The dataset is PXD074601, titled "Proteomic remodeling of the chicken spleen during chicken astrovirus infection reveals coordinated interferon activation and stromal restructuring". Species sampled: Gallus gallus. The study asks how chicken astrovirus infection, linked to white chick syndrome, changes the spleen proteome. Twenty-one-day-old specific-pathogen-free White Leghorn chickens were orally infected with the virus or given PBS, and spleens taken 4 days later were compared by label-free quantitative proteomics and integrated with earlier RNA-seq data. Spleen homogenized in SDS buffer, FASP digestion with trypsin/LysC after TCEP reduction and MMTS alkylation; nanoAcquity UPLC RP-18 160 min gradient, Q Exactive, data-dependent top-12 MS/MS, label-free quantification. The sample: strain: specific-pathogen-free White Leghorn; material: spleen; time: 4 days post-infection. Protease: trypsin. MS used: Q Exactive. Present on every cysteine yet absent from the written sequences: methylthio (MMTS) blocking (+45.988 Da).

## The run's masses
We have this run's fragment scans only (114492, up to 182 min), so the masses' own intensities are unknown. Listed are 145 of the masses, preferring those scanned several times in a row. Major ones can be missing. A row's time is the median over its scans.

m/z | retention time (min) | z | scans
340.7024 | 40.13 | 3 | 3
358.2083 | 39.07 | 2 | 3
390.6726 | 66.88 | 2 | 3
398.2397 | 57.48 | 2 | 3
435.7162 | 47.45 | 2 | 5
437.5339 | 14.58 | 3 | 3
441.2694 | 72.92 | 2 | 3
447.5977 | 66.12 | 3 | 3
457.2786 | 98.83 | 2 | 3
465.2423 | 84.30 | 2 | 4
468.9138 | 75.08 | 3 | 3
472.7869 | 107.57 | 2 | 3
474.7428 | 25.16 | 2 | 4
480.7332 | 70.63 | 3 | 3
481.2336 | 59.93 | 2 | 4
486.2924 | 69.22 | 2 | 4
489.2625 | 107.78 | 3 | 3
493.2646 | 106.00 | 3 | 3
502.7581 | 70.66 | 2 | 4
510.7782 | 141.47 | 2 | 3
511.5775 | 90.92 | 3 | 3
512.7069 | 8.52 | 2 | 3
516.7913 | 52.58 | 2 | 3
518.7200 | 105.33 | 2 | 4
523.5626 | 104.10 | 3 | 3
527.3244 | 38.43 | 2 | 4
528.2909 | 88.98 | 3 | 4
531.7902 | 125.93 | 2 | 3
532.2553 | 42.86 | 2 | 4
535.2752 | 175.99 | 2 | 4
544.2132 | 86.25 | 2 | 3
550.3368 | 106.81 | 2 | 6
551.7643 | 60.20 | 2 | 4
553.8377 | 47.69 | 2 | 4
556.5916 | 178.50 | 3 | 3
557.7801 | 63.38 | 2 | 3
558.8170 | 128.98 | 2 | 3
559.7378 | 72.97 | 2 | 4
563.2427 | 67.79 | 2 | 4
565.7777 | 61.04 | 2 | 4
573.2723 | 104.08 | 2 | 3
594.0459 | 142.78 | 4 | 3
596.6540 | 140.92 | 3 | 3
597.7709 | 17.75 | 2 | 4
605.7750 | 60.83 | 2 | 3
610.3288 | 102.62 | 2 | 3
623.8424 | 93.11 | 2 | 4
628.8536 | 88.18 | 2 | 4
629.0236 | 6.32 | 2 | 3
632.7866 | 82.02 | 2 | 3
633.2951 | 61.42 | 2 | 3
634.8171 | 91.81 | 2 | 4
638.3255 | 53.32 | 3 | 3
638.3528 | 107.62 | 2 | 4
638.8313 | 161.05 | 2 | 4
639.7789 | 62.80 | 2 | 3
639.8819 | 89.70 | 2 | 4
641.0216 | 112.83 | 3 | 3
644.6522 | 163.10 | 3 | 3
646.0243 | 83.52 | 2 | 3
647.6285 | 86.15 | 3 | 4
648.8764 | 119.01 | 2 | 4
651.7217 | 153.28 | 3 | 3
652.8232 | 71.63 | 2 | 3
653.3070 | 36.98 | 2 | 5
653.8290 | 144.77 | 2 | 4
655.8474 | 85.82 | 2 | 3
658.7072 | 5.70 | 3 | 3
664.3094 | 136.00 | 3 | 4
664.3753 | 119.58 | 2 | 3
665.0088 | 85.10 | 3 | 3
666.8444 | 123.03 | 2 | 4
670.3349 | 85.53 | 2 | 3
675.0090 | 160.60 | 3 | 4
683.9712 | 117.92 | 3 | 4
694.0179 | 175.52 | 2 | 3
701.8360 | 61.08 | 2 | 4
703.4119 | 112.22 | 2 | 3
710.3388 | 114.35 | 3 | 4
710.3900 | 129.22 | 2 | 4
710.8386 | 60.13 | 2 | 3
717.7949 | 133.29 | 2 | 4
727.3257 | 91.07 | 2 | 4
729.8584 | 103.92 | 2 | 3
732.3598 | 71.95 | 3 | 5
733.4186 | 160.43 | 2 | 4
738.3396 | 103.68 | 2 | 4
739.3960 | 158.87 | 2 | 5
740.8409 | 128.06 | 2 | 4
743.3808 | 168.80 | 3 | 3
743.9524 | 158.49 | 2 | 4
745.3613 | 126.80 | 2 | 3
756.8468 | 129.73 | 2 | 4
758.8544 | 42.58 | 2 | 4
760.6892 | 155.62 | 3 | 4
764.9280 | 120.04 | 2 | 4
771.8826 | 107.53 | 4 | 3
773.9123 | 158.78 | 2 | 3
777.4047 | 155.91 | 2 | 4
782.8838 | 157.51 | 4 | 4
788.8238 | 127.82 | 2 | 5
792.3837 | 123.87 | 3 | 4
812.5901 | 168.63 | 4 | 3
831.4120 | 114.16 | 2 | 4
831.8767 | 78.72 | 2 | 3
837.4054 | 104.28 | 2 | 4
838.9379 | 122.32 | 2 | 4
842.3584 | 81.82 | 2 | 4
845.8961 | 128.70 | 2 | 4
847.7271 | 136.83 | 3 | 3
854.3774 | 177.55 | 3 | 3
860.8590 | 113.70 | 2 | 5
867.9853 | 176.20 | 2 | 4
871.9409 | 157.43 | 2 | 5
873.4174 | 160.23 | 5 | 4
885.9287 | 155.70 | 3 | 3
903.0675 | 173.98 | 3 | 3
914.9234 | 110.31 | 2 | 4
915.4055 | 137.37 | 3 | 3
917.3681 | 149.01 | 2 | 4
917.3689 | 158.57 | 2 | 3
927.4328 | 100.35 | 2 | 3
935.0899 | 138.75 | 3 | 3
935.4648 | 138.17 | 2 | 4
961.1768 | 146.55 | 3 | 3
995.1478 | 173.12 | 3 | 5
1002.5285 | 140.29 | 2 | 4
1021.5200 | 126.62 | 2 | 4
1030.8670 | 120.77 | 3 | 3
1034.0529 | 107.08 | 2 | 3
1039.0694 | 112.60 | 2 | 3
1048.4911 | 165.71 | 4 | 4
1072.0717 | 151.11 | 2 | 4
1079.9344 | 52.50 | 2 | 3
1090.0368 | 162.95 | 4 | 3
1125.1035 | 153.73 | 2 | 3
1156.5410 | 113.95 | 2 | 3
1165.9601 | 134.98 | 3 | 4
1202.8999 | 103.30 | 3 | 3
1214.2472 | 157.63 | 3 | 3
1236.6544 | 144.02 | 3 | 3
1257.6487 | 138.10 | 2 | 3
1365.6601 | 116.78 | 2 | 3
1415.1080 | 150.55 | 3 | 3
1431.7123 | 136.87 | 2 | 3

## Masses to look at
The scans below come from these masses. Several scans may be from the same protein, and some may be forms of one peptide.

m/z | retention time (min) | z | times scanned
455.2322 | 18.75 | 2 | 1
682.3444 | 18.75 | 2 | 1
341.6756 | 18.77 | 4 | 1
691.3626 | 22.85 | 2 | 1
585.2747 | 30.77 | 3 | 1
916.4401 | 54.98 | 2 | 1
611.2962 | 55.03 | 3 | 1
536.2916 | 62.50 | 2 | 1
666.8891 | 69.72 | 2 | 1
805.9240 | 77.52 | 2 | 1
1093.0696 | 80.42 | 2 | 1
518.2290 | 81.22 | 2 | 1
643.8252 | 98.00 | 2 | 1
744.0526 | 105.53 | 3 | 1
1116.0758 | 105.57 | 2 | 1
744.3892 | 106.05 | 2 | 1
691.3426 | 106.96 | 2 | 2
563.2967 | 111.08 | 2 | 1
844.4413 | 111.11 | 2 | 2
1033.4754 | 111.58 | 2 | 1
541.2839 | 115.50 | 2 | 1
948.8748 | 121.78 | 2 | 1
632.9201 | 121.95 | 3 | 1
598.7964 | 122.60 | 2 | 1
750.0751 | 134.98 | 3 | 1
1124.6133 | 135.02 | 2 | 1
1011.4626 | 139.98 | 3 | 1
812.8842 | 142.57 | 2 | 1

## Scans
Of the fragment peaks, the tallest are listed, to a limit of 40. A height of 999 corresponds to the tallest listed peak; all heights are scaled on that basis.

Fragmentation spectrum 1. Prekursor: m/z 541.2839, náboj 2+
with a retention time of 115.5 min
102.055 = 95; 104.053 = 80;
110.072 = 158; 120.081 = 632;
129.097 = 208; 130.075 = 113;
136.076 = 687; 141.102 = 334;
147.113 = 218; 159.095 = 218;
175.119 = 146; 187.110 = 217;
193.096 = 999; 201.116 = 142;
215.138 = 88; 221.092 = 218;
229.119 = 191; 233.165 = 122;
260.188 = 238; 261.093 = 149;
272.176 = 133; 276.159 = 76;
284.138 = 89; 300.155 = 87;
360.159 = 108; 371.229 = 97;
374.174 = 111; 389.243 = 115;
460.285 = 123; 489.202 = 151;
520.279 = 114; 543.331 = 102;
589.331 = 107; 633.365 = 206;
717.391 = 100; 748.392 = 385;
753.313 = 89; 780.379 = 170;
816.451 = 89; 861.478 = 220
Top candidate: GYIDLMELK [99%]
Source protein: EF hand-containing protein 1 (Q49B65)
Fragment ions: 102.055 -> immonium E, 104.053 -> immonium M, 136.076 -> immonium Y, 147.113 -> y1, 193.096 -> a2, 221.092 -> b2, 229.119 -> int(ID), 261.093 -> int(ME), 360.159 -> int(DLM), 371.229 -> y3-H2O, 374.174 -> int(LME), 389.243 -> y3, 489.202 -> int(DLME), 520.279 -> y4, 633.365 -> y5, 748.392 -> y6, 861.478 -> y7

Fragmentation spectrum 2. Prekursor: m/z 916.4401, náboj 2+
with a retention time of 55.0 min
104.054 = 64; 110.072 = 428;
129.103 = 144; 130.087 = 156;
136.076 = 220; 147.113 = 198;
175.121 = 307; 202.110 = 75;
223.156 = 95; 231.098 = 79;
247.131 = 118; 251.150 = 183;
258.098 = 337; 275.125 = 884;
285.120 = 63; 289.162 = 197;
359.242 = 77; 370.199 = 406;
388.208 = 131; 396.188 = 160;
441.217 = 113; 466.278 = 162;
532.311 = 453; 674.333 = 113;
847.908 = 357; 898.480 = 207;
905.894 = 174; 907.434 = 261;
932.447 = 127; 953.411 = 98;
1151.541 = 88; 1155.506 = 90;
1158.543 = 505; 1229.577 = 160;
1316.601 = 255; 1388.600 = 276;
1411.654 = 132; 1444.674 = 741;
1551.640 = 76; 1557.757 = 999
Top candidate: HHLGASAPESPEMEALR [99%]
Source protein: MYC binding protein (MYCBP, A0A8V0YT59)
Fragment ions: 104.054 -> immonium M, 110.072 -> immonium H, 175.121 -> y1, 223.156 -> int(HL-CO), 247.131 -> a2, 251.150 -> int(HL), 275.125 -> b2, 359.242 -> y3, 370.199 -> b3-H2O, 388.208 -> b3, 674.333 -> b7, 847.908 -> y16^2, 907.434 -> precursor-H2O^2, 932.447 -> y8, 1158.543 -> y10, 1229.577 -> y11, 1316.601 -> y12, 1444.674 -> y14, 1557.757 -> y15

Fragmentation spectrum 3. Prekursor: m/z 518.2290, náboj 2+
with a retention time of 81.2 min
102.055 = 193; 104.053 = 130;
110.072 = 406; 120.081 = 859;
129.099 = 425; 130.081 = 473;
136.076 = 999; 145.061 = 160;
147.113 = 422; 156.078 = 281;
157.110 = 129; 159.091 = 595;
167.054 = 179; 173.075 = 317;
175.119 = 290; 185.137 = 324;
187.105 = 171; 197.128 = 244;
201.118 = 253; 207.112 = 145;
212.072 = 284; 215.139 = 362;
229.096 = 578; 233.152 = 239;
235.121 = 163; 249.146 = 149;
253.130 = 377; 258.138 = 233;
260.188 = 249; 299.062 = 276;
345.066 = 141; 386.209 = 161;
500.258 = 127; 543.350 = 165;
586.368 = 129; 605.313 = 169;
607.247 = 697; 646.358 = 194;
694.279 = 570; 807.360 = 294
Top candidate: NNLSPCWR [80%]
Source protein: Copine-3 (CPNE1, A0A8V0ZZN9), if the peptide is right
Fragment ions: 157.110 -> y1-H2O, 159.091 -> immonium W, 175.119 -> y1, 229.096 -> b2, 607.247 -> y4, 694.279 -> y5, 807.360 -> y6

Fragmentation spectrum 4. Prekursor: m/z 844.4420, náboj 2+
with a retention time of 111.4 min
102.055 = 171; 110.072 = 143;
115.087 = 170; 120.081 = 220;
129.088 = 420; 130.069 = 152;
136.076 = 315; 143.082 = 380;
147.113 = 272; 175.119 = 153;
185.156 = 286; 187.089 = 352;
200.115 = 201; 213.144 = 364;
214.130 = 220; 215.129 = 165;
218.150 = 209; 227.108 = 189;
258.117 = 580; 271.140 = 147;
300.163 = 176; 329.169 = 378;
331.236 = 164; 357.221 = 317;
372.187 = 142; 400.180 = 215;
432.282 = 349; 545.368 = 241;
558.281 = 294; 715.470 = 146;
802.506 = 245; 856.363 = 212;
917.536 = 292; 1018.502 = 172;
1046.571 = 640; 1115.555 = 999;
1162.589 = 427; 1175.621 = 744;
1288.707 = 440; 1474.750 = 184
Top candidate: AAAGELEEDSGLLTLAK [99%]
Source protein: EF hand-containing protein 1 (Q49B65)
Fragment ions: 102.055 -> immonium E, 115.087 -> a2, 143.082 -> b2, 147.113 -> y1, 218.150 -> y2, 271.140 -> b4, 331.236 -> y3, 372.187 -> a5, 400.180 -> b5, 432.282 -> y4, 545.368 -> y5, 715.470 -> y7, 802.506 -> y8, 917.536 -> y9, 1046.571 -> y10, 1175.621 -> y11, 1288.707 -> y12, 1474.750 -> y14

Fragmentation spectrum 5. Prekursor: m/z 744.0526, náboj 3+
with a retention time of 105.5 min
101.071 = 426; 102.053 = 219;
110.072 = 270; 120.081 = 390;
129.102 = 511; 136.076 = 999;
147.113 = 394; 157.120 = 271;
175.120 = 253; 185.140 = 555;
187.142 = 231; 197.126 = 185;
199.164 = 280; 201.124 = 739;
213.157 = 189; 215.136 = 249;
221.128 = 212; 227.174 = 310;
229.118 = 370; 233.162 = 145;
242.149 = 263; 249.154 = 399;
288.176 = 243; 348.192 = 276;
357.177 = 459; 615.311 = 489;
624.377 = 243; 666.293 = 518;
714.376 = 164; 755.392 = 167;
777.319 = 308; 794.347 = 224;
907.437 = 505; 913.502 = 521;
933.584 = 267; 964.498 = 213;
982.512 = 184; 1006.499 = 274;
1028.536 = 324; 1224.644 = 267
Top candidate: DLQIKPGETLEVIQSTDDTK [90%]
Source protein: FYN-binding protein 1 (FYB1, A0A8V0YKE3)
Fragment ions: 101.071 -> immonium Q, 129.102 -> y1-H2O, 147.113 -> y1, 201.124 -> a2, 229.118 -> b2, 357.177 -> b3, 666.293 -> y6, 777.319 -> y7-NH3, 794.347 -> y7, 907.437 -> y8, 964.498 -> b9-H2O, 982.512 -> b9, 1006.499 -> y9, 1224.644 -> b11

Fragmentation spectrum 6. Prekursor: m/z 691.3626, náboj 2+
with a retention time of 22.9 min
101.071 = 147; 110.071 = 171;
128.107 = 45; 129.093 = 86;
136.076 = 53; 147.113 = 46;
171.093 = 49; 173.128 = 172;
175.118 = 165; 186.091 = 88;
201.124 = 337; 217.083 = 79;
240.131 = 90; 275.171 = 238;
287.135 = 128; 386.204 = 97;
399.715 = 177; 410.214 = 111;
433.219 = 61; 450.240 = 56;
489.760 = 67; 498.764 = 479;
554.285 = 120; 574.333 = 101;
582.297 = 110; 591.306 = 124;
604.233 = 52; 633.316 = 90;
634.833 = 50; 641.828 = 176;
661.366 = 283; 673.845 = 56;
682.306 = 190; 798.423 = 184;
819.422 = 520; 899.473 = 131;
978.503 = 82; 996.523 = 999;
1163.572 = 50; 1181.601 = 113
Top candidate: VTGQPTHSGLQTR [99%]
Source protein: FYN-binding protein 1 (FYB1, A0A8V0YKE3)
Fragment ions: 101.071 -> immonium Q, 110.071 -> immonium H, 173.128 -> a2, 175.118 -> y1, 201.124 -> b2, 240.131 -> b3-H2O, 287.135 -> int(TGQ), 386.204 -> b4, 399.715 -> y7^2, 433.219 -> b9^2, 450.240 -> y8^2, 489.760 -> b10^2, 498.764 -> y9^2, 554.285 -> y10-NH3^2, 574.333 -> y5, 582.297 -> y11-H2O^2, 591.306 -> y11^2, 633.316 -> y12-NH3^2, 641.828 -> y12^2, 661.366 -> y6, 798.423 -> y7, 899.473 -> y8, 978.503 -> b10, 996.523 -> y9, 1181.601 -> y11

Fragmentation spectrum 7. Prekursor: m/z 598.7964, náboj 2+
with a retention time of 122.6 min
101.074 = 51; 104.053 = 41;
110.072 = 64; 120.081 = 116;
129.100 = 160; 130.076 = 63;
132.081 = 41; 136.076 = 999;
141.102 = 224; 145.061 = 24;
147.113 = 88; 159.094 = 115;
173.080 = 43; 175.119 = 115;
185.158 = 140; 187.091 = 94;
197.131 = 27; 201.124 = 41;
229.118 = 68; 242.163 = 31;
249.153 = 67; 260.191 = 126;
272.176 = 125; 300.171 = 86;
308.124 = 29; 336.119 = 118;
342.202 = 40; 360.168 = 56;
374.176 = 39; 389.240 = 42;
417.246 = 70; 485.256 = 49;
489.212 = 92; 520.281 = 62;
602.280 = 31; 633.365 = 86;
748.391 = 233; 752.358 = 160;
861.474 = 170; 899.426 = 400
Against scan 1, this peptide measures about 115.02 Da heavier. Shared peaks include scan 1's y1, y3, y4, y5, y6 and y7. Moved by the same mass: that scan's b2 to 336.119 (b3 here).
Top candidate: DGYIDLMELK [99%]
Source protein: EF hand-containing protein 1 (Q49B65)
Fragment ions: 104.053 -> immonium M, 136.076 -> immonium Y, 145.061 -> a2, 147.113 -> y1, 201.124 -> int(ID-CO), 229.118 -> int(ID), 308.124 -> a3, 336.119 -> b3, 342.202 -> int(IDL), 374.176 -> int(LME), 389.240 -> y3, 520.281 -> y4, 633.365 -> y5, 748.391 -> y6, 861.474 -> y7

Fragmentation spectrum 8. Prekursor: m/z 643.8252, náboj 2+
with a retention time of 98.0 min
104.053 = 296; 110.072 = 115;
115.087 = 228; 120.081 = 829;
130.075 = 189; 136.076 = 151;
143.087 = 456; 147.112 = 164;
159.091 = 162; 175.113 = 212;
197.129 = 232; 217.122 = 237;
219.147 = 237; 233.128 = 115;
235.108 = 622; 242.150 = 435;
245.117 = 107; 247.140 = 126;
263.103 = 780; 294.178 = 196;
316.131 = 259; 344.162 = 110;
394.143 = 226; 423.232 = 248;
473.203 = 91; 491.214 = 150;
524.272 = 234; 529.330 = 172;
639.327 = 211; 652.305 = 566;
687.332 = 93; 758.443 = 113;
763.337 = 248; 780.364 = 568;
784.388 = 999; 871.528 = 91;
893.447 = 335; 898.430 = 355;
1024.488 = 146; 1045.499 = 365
Top candidate: AAVFNPYTEFK [99%]
Source protein: EF hand-containing protein 1 (Q49B65)
Fragment ions: 115.087 -> a2, 120.081 -> immonium F, 136.076 -> immonium Y, 147.112 -> y1, 242.150 -> b3, 294.178 -> y2, 491.214 -> int(PYTE), 524.272 -> y4, 687.332 -> y5, 784.388 -> y6, 898.430 -> y7, 1045.499 -> y8
Looks chimeric with: DFMIQGGDFTR (2+, m/z 643.80): 263.103 -> b2, 394.143 -> b3, 423.232 -> y3, 652.305 -> y6, 780.364 -> y7, 893.447 -> y8, 1024.488 -> y9

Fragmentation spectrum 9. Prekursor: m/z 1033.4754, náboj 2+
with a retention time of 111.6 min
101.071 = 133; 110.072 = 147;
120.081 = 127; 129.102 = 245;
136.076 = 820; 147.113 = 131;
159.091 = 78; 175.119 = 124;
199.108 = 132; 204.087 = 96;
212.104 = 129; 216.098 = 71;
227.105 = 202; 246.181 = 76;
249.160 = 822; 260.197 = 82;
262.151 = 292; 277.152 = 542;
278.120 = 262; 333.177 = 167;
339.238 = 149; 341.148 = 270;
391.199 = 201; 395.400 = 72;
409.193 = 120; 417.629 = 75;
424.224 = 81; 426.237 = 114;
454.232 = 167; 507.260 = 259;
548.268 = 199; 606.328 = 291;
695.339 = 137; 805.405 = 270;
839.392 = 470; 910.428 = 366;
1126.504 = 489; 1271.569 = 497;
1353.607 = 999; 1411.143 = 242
Top candidate: unknown

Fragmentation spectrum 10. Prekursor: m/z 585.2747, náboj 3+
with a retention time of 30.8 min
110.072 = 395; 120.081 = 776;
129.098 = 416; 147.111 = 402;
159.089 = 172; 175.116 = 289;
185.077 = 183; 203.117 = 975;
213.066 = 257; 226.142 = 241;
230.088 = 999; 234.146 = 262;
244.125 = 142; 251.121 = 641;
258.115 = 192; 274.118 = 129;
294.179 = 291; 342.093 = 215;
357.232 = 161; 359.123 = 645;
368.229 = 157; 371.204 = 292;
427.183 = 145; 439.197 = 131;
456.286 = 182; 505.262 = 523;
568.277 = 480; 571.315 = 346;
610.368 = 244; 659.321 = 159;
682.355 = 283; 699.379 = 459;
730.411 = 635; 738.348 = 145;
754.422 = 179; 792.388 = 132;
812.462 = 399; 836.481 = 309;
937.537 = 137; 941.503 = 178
Top candidate: FMSATQENDPKPSSSK [90%]
Source protein: FYN-binding protein 1 (FYB1, A0A8V0YKE3)
Fragment ions: 120.081 -> immonium F, 147.111 -> y1, 234.146 -> y2, 244.125 -> y5-H2O^2, 251.121 -> a2, 359.123 -> int(END), 505.262 -> y5, 659.321 -> y12^2, 730.411 -> y7, 738.348 -> y14^2

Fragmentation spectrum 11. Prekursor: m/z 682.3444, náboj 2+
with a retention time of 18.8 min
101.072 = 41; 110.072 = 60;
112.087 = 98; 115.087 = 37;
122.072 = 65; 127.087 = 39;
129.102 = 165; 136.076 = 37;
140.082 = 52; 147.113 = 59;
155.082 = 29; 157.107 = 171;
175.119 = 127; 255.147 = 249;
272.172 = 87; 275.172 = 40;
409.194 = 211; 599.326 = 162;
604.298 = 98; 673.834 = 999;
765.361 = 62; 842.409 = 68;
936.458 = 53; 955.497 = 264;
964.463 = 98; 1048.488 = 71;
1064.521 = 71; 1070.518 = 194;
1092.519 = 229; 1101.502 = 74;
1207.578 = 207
Top candidate: RHDINEGAAQPR [99%]
Source protein: EF hand-containing protein 1 (Q49B65)
Fragment ions: 101.072 -> immonium Q, 110.072 -> immonium H, 112.087 -> immonium R-NH3, 157.107 -> y1-H2O, 175.119 -> y1, 255.147 -> y2-NH3, 272.172 -> y2, 409.194 -> b3, 599.326 -> y6, 604.298 -> y11^2, 673.834 -> precursor-NH3^2, 765.361 -> b6, 842.409 -> y8, 955.497 -> y9, 964.463 -> b9, 1064.521 -> a10, 1070.518 -> y10, 1092.519 -> b10, 1207.578 -> y11

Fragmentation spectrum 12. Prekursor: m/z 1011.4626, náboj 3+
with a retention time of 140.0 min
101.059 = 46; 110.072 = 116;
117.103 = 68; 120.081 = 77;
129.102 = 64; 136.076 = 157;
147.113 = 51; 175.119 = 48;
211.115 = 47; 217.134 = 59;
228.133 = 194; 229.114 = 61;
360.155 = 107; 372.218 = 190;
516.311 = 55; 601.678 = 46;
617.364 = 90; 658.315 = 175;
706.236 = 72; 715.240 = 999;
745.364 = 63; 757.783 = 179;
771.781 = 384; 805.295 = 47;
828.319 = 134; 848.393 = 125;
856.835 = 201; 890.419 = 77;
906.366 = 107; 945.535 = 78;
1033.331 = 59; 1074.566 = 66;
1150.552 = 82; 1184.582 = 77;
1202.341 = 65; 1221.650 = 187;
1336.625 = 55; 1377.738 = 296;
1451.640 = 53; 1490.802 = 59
Top candidate: VQCSDHDSDGSHDLIGVFETNLTQLQK [90%]
Source protein: Copine-3 (CPNE1, A0A8V0ZZN9)
Fragment ions: 110.072 -> immonium H, 120.081 -> immonium F, 129.102 -> y1-H2O, 147.113 -> y1, 228.133 -> b2, 516.311 -> y4, 617.364 -> y5, 706.236 -> b13-H2O^2, 715.240 -> b13^2, 771.781 -> b14^2, 828.319 -> b15^2, 856.835 -> b16^2, 906.366 -> b17^2, 945.535 -> y8, 1033.331 -> b9, 1074.566 -> y9, 1150.552 -> y21-NH3^2, 1221.650 -> y10, 1377.738 -> y12, 1490.802 -> y13

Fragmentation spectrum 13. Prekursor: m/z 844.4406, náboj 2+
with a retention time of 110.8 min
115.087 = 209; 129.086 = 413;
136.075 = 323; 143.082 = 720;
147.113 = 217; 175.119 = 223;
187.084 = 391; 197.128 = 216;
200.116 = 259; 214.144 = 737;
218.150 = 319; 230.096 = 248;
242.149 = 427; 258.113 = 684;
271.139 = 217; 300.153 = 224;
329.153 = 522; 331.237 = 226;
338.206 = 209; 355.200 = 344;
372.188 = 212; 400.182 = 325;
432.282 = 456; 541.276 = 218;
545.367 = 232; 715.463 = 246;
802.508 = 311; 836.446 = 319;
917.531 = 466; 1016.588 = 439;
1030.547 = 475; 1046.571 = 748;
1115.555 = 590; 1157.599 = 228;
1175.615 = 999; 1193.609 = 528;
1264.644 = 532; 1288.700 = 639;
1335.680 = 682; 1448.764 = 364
Same precursor as scan 4. Shared peaks include that scan's y3, y4, y5, y8, y9, y10, y11 and y12.
Top candidate: AAAGELEEDSGLLTLAK [99%]
Source protein: EF hand-containing protein 1 (Q49B65)
Fragment ions: 115.087 -> a2, 143.082 -> b2, 147.113 -> y1, 218.150 -> y2, 271.139 -> b4, 300.153 -> int(GEL), 331.237 -> y3, 372.188 -> a5, 400.182 -> b5, 432.282 -> y4, 545.367 -> y5, 802.508 -> y8, 917.531 -> y9, 1046.571 -> y10, 1157.599 -> y11-H2O, 1175.615 -> y11, 1288.700 -> y12

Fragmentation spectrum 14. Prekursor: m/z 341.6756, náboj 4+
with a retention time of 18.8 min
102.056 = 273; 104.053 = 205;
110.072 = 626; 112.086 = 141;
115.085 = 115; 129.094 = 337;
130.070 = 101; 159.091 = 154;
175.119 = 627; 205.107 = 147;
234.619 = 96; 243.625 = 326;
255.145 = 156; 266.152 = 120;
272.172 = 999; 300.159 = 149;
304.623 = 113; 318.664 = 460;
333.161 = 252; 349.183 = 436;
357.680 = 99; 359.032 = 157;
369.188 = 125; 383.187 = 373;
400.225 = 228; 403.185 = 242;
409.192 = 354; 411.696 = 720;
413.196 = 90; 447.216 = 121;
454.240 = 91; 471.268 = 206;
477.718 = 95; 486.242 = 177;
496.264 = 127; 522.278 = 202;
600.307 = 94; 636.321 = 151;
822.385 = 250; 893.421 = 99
Same neutral mass as scan 11, at another charge and at about the same time. Shared peaks include scan 11's b3, y1 and y2.
Top candidate: RHDINEGAAQPR [99%]
Source protein: EF hand-containing protein 1 (Q49B65)
Fragment ions: 102.056 -> immonium E, 110.072 -> immonium H, 112.086 -> immonium R-NH3, 175.119 -> y1, 255.145 -> y2-NH3, 272.172 -> y2, 318.664 -> b5^2, 383.187 -> b6^2, 403.185 -> b7-NH3^2, 409.192 -> b3, 411.696 -> b7^2, 413.196 -> y8-NH3^2, 447.216 -> b8^2, 454.240 -> y4-NH3, 471.268 -> y4, 522.278 -> b4, 636.321 -> b5, 822.385 -> b7, 893.421 -> b8

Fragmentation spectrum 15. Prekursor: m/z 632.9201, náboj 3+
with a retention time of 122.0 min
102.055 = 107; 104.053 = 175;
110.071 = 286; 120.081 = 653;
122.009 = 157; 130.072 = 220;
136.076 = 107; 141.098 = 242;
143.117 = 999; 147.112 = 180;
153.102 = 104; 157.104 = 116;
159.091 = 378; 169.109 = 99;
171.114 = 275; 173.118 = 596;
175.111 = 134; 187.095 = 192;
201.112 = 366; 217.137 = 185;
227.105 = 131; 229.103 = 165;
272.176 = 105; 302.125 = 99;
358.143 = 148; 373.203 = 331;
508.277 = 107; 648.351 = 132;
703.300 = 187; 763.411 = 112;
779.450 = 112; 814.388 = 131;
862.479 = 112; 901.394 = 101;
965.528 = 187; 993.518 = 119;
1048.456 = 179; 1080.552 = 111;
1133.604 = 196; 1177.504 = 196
Top candidate: AVDGCPMEFECIHPEK [90%]
Source protein: Copine-3 (CPNE1, A0A8V0ZZN9)
Fragment ions: 102.055 -> immonium E, 104.053 -> immonium M, 110.071 -> immonium H, 120.081 -> immonium F, 143.117 -> a2, 147.112 -> y1, 153.102 -> b2-H2O, 171.114 -> b2, 358.143 -> int(PME), 373.203 -> y3, 703.300 -> y11^2, 901.394 -> y7, 1048.456 -> y8, 1177.504 -> y9

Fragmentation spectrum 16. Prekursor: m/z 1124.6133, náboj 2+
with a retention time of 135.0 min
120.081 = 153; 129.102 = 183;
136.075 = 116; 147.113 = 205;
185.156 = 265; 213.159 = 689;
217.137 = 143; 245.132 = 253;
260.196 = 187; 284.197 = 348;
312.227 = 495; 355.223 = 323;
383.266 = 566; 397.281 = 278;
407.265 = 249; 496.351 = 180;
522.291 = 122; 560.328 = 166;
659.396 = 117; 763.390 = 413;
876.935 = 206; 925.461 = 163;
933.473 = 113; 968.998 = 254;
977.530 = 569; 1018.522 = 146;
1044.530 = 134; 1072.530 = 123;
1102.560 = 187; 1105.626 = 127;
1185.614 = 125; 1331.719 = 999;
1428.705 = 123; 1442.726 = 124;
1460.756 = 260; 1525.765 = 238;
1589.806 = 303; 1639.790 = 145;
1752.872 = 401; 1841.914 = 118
Top candidate: VLVALYEEPEKPSSALDFLK [99%]
Source protein: MYC binding protein (MYCBP, A0A8V0YT59)
Fragment ions: 120.081 -> immonium F, 129.102 -> y1-H2O, 136.075 -> immonium Y, 147.113 -> y1, 213.159 -> b2, 260.196 -> y2, 284.197 -> int(LVA), 312.227 -> b3, 383.266 -> b4, 397.281 -> int(LVAL), 407.265 -> y3, 496.351 -> b5, 522.291 -> y4, 763.390 -> b14-NH3^2, 876.935 -> y15^2, 933.473 -> y16^2, 968.998 -> y17^2, 977.530 -> y9, 1018.522 -> y18^2, 1105.626 -> y10, 1331.719 -> y12, 1460.756 -> y13, 1525.765 -> b14-NH3, 1589.806 -> y14, 1752.872 -> y15

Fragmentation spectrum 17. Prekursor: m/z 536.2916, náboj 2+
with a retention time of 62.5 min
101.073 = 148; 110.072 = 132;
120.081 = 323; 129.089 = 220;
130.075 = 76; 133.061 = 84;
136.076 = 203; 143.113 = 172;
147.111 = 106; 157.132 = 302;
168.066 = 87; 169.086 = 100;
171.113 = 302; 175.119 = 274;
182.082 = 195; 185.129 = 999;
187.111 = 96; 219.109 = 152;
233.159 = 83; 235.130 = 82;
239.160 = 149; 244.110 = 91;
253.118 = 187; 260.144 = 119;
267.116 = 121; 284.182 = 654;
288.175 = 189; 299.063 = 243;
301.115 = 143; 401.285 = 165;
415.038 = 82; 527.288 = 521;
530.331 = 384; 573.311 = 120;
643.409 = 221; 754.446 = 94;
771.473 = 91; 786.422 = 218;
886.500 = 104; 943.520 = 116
Top candidate: QGDQIEIIR [99%]
Source protein: FYN-binding protein 1 (FYB1, A0A8V0YKE3)
Fragment ions: 101.073 -> a1, 175.119 -> y1, 301.115 -> b3, 401.285 -> y3, 527.288 -> precursor-H2O^2, 530.331 -> y4, 643.409 -> y5, 754.446 -> y6-NH3, 771.473 -> y6, 886.500 -> y7, 943.520 -> y8

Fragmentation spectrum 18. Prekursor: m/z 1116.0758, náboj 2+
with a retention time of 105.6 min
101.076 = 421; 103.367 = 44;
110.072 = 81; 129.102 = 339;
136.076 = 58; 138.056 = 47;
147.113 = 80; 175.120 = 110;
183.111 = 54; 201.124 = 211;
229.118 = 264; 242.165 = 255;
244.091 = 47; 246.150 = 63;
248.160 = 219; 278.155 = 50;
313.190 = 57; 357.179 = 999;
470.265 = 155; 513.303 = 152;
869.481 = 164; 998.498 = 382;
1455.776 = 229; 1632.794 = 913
Top candidate: DLQIKPGETLEVIQSTDDTK at M+1 [90%]
Source protein: FYN-binding protein 1 (FYB1, A0A8V0YKE3)
Fragment ions: 129.102 -> y1-H2O, 147.113 -> y1, 201.124 -> a2, 229.118 -> b2, 248.160 -> y2, 357.179 -> b3, 470.265 -> b4, 1632.794 -> y15

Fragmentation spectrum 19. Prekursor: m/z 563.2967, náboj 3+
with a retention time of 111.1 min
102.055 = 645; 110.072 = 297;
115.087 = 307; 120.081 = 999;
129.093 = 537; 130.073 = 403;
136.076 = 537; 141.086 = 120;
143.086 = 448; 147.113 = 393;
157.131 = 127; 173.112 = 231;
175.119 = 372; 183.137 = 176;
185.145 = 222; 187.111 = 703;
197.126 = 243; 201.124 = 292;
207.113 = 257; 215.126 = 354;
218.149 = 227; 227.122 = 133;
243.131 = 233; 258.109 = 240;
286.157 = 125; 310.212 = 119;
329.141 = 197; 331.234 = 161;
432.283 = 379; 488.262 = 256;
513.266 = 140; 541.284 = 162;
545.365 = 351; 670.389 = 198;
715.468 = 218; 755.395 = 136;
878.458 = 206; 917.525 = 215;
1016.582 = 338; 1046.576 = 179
The same neutral mass as scan 4, in a different charge state and at about the same time. The peaks in common include scan 4's y1, y2, y3, y4, y5, y7, y9 and y10.
Top candidate: AAAGELEEDSGLLTLAK [99%]
Source protein: EF hand-containing protein 1 (Q49B65)
Fragment ions: 102.055 -> immonium E, 115.087 -> a2, 147.113 -> y1, 201.124 -> y2-NH3, 218.149 -> y2, 258.109 -> int(AGE), 331.234 -> y3, 432.283 -> y4, 513.266 -> b6, 545.365 -> y5, 715.468 -> y7, 917.525 -> y9, 1046.576 -> y10

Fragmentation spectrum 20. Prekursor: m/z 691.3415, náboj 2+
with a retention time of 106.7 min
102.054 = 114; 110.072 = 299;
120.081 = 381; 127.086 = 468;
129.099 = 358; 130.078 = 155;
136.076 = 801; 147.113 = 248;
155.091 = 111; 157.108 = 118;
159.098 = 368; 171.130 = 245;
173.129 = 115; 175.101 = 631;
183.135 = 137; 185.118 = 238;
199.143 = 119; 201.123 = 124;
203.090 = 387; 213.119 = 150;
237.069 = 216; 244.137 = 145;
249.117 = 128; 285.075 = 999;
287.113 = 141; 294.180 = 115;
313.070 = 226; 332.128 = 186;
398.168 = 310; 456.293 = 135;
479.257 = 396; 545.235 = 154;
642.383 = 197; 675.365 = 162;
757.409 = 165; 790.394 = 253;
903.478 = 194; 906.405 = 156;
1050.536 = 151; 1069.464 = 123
Top candidate: AMEFLDGDSGVLK [90%]
Source protein: Copine-3 (CPNE1, A0A8V0ZZN9)
Fragment ions: 102.054 -> immonium E, 120.081 -> immonium F, 147.113 -> y1, 332.128 -> b3, 675.365 -> y7, 790.394 -> y8, 903.478 -> y9

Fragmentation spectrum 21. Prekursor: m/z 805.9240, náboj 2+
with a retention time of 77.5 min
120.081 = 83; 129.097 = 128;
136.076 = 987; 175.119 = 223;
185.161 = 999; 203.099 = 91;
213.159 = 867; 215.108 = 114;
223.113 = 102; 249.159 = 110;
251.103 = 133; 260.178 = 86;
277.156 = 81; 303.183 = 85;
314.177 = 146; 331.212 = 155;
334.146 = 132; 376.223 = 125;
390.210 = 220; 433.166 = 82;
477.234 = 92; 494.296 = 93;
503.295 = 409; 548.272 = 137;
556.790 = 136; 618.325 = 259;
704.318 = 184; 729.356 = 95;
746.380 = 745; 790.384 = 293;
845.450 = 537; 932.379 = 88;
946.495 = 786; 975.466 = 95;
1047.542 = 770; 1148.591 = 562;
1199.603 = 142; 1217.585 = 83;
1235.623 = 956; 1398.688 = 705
Top candidate: VLYSTTTVQDLSQR [99%]
Source protein: FYN-binding protein 1 (FYB1, A0A8V0YKE3)
Fragment ions: 136.076 -> immonium Y, 175.119 -> y1, 213.159 -> b2, 249.159 -> int(LY-CO), 251.103 -> int(YS), 277.156 -> int(LY), 376.223 -> b3, 390.210 -> y3, 503.295 -> y4, 618.325 -> y5, 729.356 -> y6-NH3, 746.380 -> y6, 845.450 -> y7, 946.495 -> y8, 1047.542 -> y9, 1148.591 -> y10, 1235.623 -> y11, 1398.688 -> y12

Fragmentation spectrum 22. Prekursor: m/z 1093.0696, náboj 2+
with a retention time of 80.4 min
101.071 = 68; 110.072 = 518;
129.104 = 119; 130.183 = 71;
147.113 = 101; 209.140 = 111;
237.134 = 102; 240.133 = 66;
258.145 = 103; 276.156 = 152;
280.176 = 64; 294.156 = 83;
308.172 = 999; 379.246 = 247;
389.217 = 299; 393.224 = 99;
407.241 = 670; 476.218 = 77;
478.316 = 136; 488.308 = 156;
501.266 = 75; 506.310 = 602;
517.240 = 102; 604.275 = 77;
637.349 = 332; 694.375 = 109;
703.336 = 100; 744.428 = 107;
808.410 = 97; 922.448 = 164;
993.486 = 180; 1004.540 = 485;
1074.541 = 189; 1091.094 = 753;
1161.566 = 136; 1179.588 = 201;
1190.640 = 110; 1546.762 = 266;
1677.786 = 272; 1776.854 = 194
Top candidate: unassigned

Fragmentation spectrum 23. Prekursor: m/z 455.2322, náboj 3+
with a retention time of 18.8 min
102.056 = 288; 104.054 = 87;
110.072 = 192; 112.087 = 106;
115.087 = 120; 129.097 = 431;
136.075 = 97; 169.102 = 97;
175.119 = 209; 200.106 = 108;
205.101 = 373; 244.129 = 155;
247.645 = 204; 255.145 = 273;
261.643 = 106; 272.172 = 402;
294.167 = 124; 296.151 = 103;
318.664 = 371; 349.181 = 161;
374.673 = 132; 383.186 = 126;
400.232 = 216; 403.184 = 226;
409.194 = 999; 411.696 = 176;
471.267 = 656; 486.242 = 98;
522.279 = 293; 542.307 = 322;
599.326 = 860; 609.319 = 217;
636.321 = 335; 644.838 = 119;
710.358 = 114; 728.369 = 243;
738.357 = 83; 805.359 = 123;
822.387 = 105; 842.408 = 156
The same neutral mass as scan 11, in a different charge state and at about the same time. The peaks in common include scan 11's b3, y1, y2, y6 and y8.
Top candidate: RHDINEGAAQPR [99%]
Source protein: EF hand-containing protein 1 (Q49B65)
Fragment ions: 102.056 -> immonium E, 110.072 -> immonium H, 112.087 -> immonium R-NH3, 175.119 -> y1, 205.101 -> b3^2, 255.145 -> y2-NH3, 261.643 -> b4^2, 272.172 -> y2, 294.167 -> b2, 318.664 -> b5^2, 374.673 -> b6-NH3^2, 383.186 -> b6^2, 400.232 -> y3, 403.184 -> b7-NH3^2, 409.194 -> b3, 411.696 -> b7^2, 471.267 -> y4, 522.279 -> b4, 542.307 -> y5, 599.326 -> y6, 636.321 -> b5, 710.358 -> y7-H2O, 728.369 -> y7, 805.359 -> b7-NH3, 822.387 -> b7, 842.408 -> y8

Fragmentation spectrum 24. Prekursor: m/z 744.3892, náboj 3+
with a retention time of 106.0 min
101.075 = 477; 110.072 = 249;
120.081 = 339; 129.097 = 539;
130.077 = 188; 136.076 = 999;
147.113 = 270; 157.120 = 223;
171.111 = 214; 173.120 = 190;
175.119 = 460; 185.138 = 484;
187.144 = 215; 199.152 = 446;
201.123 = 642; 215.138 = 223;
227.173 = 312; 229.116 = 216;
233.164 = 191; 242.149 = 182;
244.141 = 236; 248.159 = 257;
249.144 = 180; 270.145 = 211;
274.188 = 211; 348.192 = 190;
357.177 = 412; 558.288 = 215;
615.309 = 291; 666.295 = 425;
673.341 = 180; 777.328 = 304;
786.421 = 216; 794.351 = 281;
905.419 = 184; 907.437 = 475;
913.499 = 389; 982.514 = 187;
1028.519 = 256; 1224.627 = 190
Top candidate: DLQIKPGETLEVIQSTDDTK at M+1 [90%]
Source protein: FYN-binding protein 1 (FYB1, A0A8V0YKE3)
Fragment ions: 147.113 -> y1, 201.123 -> a2, 229.116 -> b2, 248.159 -> y2, 357.177 -> b3, 666.295 -> y6, 777.328 -> y7-NH3, 794.351 -> y7, 907.437 -> y8, 982.514 -> b9, 1224.627 -> b11

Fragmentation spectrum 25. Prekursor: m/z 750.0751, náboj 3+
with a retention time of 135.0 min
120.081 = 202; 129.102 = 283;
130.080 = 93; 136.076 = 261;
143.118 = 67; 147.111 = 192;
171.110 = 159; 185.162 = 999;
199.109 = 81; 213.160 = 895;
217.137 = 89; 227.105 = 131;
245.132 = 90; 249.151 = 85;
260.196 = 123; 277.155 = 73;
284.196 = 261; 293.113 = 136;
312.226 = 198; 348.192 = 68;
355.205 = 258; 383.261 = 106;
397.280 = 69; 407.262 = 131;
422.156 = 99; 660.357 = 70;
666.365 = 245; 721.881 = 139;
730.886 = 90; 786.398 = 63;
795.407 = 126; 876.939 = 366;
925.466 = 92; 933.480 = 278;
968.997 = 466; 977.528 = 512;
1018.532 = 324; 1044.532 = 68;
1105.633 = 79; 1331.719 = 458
The same neutral mass as scan 16, at another charge and at about the same time. The peaks in common include scan 16's y3, y9, y10, y12, y15^2, y16^2, y17^2 and y18^2.
Top candidate: VLVALYEEPEKPSSALDFLK [99%]
Source protein: MYC binding protein (MYCBP, A0A8V0YT59)
Fragment ions: 120.081 -> immonium F, 129.102 -> y1-H2O, 136.076 -> immonium Y, 147.111 -> y1, 185.162 -> a2, 213.160 -> b2, 260.196 -> y2, 277.155 -> int(LY), 284.196 -> int(LVA), 293.113 -> int(YE), 312.226 -> b3, 348.192 -> int(ALY), 383.261 -> b4, 397.280 -> int(LVAL), 407.262 -> y3, 422.156 -> int(YEE), 666.365 -> y12^2, 721.881 -> y13-H2O^2, 730.886 -> y13^2, 786.398 -> y14-H2O^2, 795.407 -> y14^2, 876.939 -> y15^2, 933.480 -> y16^2, 968.997 -> y17^2, 977.528 -> y9, 1018.532 -> y18^2, 1105.633 -> y10, 1331.719 -> y12

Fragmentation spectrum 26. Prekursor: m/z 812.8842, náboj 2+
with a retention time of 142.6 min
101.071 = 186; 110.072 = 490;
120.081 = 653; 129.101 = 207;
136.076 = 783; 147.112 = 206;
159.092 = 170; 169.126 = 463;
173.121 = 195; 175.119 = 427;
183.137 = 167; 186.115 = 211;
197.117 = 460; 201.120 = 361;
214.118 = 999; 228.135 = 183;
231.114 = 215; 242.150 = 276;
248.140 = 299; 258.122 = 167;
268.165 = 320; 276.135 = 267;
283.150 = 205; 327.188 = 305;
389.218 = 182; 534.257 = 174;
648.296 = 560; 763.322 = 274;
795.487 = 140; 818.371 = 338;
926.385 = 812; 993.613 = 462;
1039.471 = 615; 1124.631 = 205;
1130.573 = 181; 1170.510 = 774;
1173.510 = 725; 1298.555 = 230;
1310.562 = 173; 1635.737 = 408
Top candidate: VNLQMIYDNPLCR [99%]
Source protein: phenylalanine--tRNA ligase (A0A8V0XGA7)
Fragment ions: 101.071 -> immonium Q, 136.076 -> immonium Y, 175.119 -> y1, 214.118 -> b2, 534.257 -> y4, 648.296 -> y5, 763.322 -> y6, 926.385 -> y7, 1039.471 -> y8, 1170.510 -> y9, 1298.555 -> y10

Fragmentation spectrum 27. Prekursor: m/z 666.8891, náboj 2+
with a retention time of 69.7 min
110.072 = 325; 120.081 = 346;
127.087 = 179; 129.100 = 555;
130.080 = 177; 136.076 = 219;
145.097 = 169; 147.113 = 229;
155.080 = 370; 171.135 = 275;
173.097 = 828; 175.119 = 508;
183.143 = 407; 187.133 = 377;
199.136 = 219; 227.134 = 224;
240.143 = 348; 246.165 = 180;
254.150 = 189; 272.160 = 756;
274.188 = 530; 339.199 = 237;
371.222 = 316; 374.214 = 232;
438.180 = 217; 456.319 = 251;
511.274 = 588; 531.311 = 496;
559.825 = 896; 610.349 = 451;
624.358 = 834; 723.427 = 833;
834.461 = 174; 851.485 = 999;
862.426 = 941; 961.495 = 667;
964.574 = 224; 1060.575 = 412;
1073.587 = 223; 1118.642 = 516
Top candidate: LTGPIQVLHQAR [99%]
Source protein: FYN-binding protein 1 (FYB1, A0A8V0YKE3)
Fragment ions: 110.072 -> immonium H, 127.087 -> int(GP-CO), 155.080 -> int(GP), 175.119 -> y1, 254.150 -> b3-H2O, 272.160 -> b3, 374.214 -> y3, 511.274 -> y4, 531.311 -> y9^2, 559.825 -> y10^2, 610.349 -> b6, 624.358 -> y5, 723.427 -> y6, 834.461 -> y7-NH3, 851.485 -> y7, 964.574 -> y8, 1118.642 -> y10

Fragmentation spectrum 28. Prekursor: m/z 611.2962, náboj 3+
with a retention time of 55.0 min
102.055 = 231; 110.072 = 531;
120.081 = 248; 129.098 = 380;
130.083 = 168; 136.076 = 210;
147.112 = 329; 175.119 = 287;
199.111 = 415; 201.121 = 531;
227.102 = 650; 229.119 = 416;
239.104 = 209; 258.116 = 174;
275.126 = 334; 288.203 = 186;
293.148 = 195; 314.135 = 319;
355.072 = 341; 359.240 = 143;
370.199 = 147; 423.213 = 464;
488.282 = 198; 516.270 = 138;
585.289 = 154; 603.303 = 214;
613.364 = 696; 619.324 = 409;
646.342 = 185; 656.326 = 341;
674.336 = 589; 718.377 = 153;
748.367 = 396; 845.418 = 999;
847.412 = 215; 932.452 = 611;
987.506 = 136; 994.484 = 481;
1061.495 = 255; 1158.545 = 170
The same neutral mass as scan 2, at another charge and at about the same time. Recurring here: that scan's b2, b7, y1, y3, y8 and y10.
Top candidate: HHLGASAPESPEMEALR [99%]
Source protein: MYC binding protein (MYCBP, A0A8V0YT59)
Fragment ions: 102.055 -> immonium E, 110.072 -> immonium H, 175.119 -> y1, 227.102 -> int(PE), 275.126 -> b2, 288.203 -> y2, 293.148 -> b6-H2O^2, 314.135 -> int(PES), 359.240 -> y3, 370.199 -> b3-H2O, 423.213 -> y7^2, 488.282 -> y4, 516.270 -> b5, 585.289 -> b6-H2O, 603.303 -> b6, 619.324 -> y5, 646.342 -> a7, 656.326 -> b7-H2O, 674.336 -> b7, 748.367 -> y6, 845.418 -> y7, 932.452 -> y8, 1061.495 -> y9, 1158.545 -> y10

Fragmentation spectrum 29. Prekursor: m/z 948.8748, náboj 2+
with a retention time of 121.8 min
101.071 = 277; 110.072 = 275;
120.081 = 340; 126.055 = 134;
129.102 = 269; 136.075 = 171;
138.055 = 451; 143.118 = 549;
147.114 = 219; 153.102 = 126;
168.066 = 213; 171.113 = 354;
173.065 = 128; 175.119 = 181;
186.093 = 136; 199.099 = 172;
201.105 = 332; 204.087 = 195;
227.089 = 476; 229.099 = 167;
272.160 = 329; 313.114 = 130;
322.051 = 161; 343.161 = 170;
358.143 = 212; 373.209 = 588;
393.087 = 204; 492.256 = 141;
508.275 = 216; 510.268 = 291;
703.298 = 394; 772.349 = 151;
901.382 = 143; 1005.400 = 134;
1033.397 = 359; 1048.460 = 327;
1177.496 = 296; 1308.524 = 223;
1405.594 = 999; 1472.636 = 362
Same neutral mass as scan 15, in a different charge state and at about the same time. Recurring here: scan 15's b2, y1, y3, y7, y8, y9 and y11^2.
Top candidate: AVDGCPMEFECIHPEK [99%]
Source protein: Copine-3 (CPNE1, A0A8V0ZZN9)
Fragment ions: 110.072 -> immonium H, 120.081 -> immonium F, 129.102 -> y1-H2O, 143.118 -> a2, 147.114 -> y1, 153.102 -> b2-H2O, 171.113 -> b2, 201.105 -> int(PM-CO), 229.099 -> int(PM), 322.051 -> int(DGC), 343.161 -> b4, 358.143 -> int(PME), 373.209 -> y3, 492.256 -> y4-H2O, 510.268 -> y4, 703.298 -> y11^2, 772.349 -> y6, 901.382 -> y7, 1048.460 -> y8, 1177.496 -> y9, 1405.594 -> y11

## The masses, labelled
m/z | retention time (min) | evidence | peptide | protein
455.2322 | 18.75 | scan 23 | RHDINEGAAQPR | EF hand-containing protein 1 (Q49B65)
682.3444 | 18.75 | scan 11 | RHDINEGAAQPR | EF hand-containing protein 1 (Q49B65)
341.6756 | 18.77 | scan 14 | RHDINEGAAQPR | EF hand-containing protein 1 (Q49B65)
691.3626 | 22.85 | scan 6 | VTGQPTHSGLQTR | FYB1
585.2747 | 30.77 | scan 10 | FMSATQENDPKPSSSK | FYB1
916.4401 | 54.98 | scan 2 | HHLGASAPESPEMEALR | MYCBP
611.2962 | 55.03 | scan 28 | HHLGASAPESPEMEALR | MYCBP
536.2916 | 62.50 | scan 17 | QGDQIEIIR | FYB1
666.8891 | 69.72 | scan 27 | LTGPIQVLHQAR | FYB1
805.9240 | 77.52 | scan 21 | VLYSTTTVQDLSQR | FYB1
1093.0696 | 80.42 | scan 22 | not assigned | -
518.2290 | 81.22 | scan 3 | NNLSPCWR (uncertain) | CPNE1, if the peptide is right
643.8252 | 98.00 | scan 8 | AAVFNPYTEFK | EF hand-containing protein 1 (Q49B65)
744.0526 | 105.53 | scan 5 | DLQIKPGETLEVIQSTDDTK | FYB1
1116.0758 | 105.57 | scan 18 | DLQIKPGETLEVIQSTDDTK at M+1 | FYB1
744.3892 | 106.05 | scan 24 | DLQIKPGETLEVIQSTDDTK at M+1 | FYB1
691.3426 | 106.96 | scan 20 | AMEFLDGDSGVLK | CPNE1
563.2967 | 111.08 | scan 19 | AAAGELEEDSGLLTLAK | EF hand-containing protein 1 (Q49B65)
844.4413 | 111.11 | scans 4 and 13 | AAAGELEEDSGLLTLAK | EF hand-containing protein 1 (Q49B65)
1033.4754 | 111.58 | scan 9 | not assigned | -
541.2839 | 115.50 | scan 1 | GYIDLMELK | EF hand-containing protein 1 (Q49B65)
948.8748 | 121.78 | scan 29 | AVDGCPMEFECIHPEK | CPNE1
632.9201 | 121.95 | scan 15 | AVDGCPMEFECIHPEK | CPNE1
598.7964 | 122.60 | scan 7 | DGYIDLMELK | EF hand-containing protein 1 (Q49B65)
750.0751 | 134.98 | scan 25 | VLVALYEEPEKPSSALDFLK | MYCBP
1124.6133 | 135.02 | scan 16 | VLVALYEEPEKPSSALDFLK | MYCBP
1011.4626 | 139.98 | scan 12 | VQCSDHDSDGSHDLIGVFETNLTQLQK | CPNE1
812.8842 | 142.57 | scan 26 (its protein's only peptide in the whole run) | VNLQMIYDNPLCR | phenylalanine--tRNA ligase (A0A8V0XGA7) (rests on one peptide)

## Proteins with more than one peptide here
- Scans 1, 4, 7, 8, 11, 13, 14, 19 and 23: 5 peptides of EF hand-containing protein 1 (Q49B65). These scans cover residues 61-72, 74-84, 106-115 and 157-173 of its 238 residues.
- Scans 2, 16, 25 and 28: 2 peptides of MYC binding protein (MYCBP, A0A8V0YT59). These scans cover residues 72-108 of its 145 residues.
- Scans 5, 6, 10, 17, 18, 21, 24 and 27: 6 peptides of FYN-binding protein 1 (FYB1, A0A8V0YKE3). These scans cover residues 33-45, 189-204, 518-529, 545-553, 770-783 and 789-808 of its 846 residues.
- Scans 12, 15, 20 and 29: 3 peptides of Copine-3 (CPNE1, A0A8V0ZZN9). These scans cover residues 210-252 and 461-473 of its 521 residues. Scan 3 may belong here too.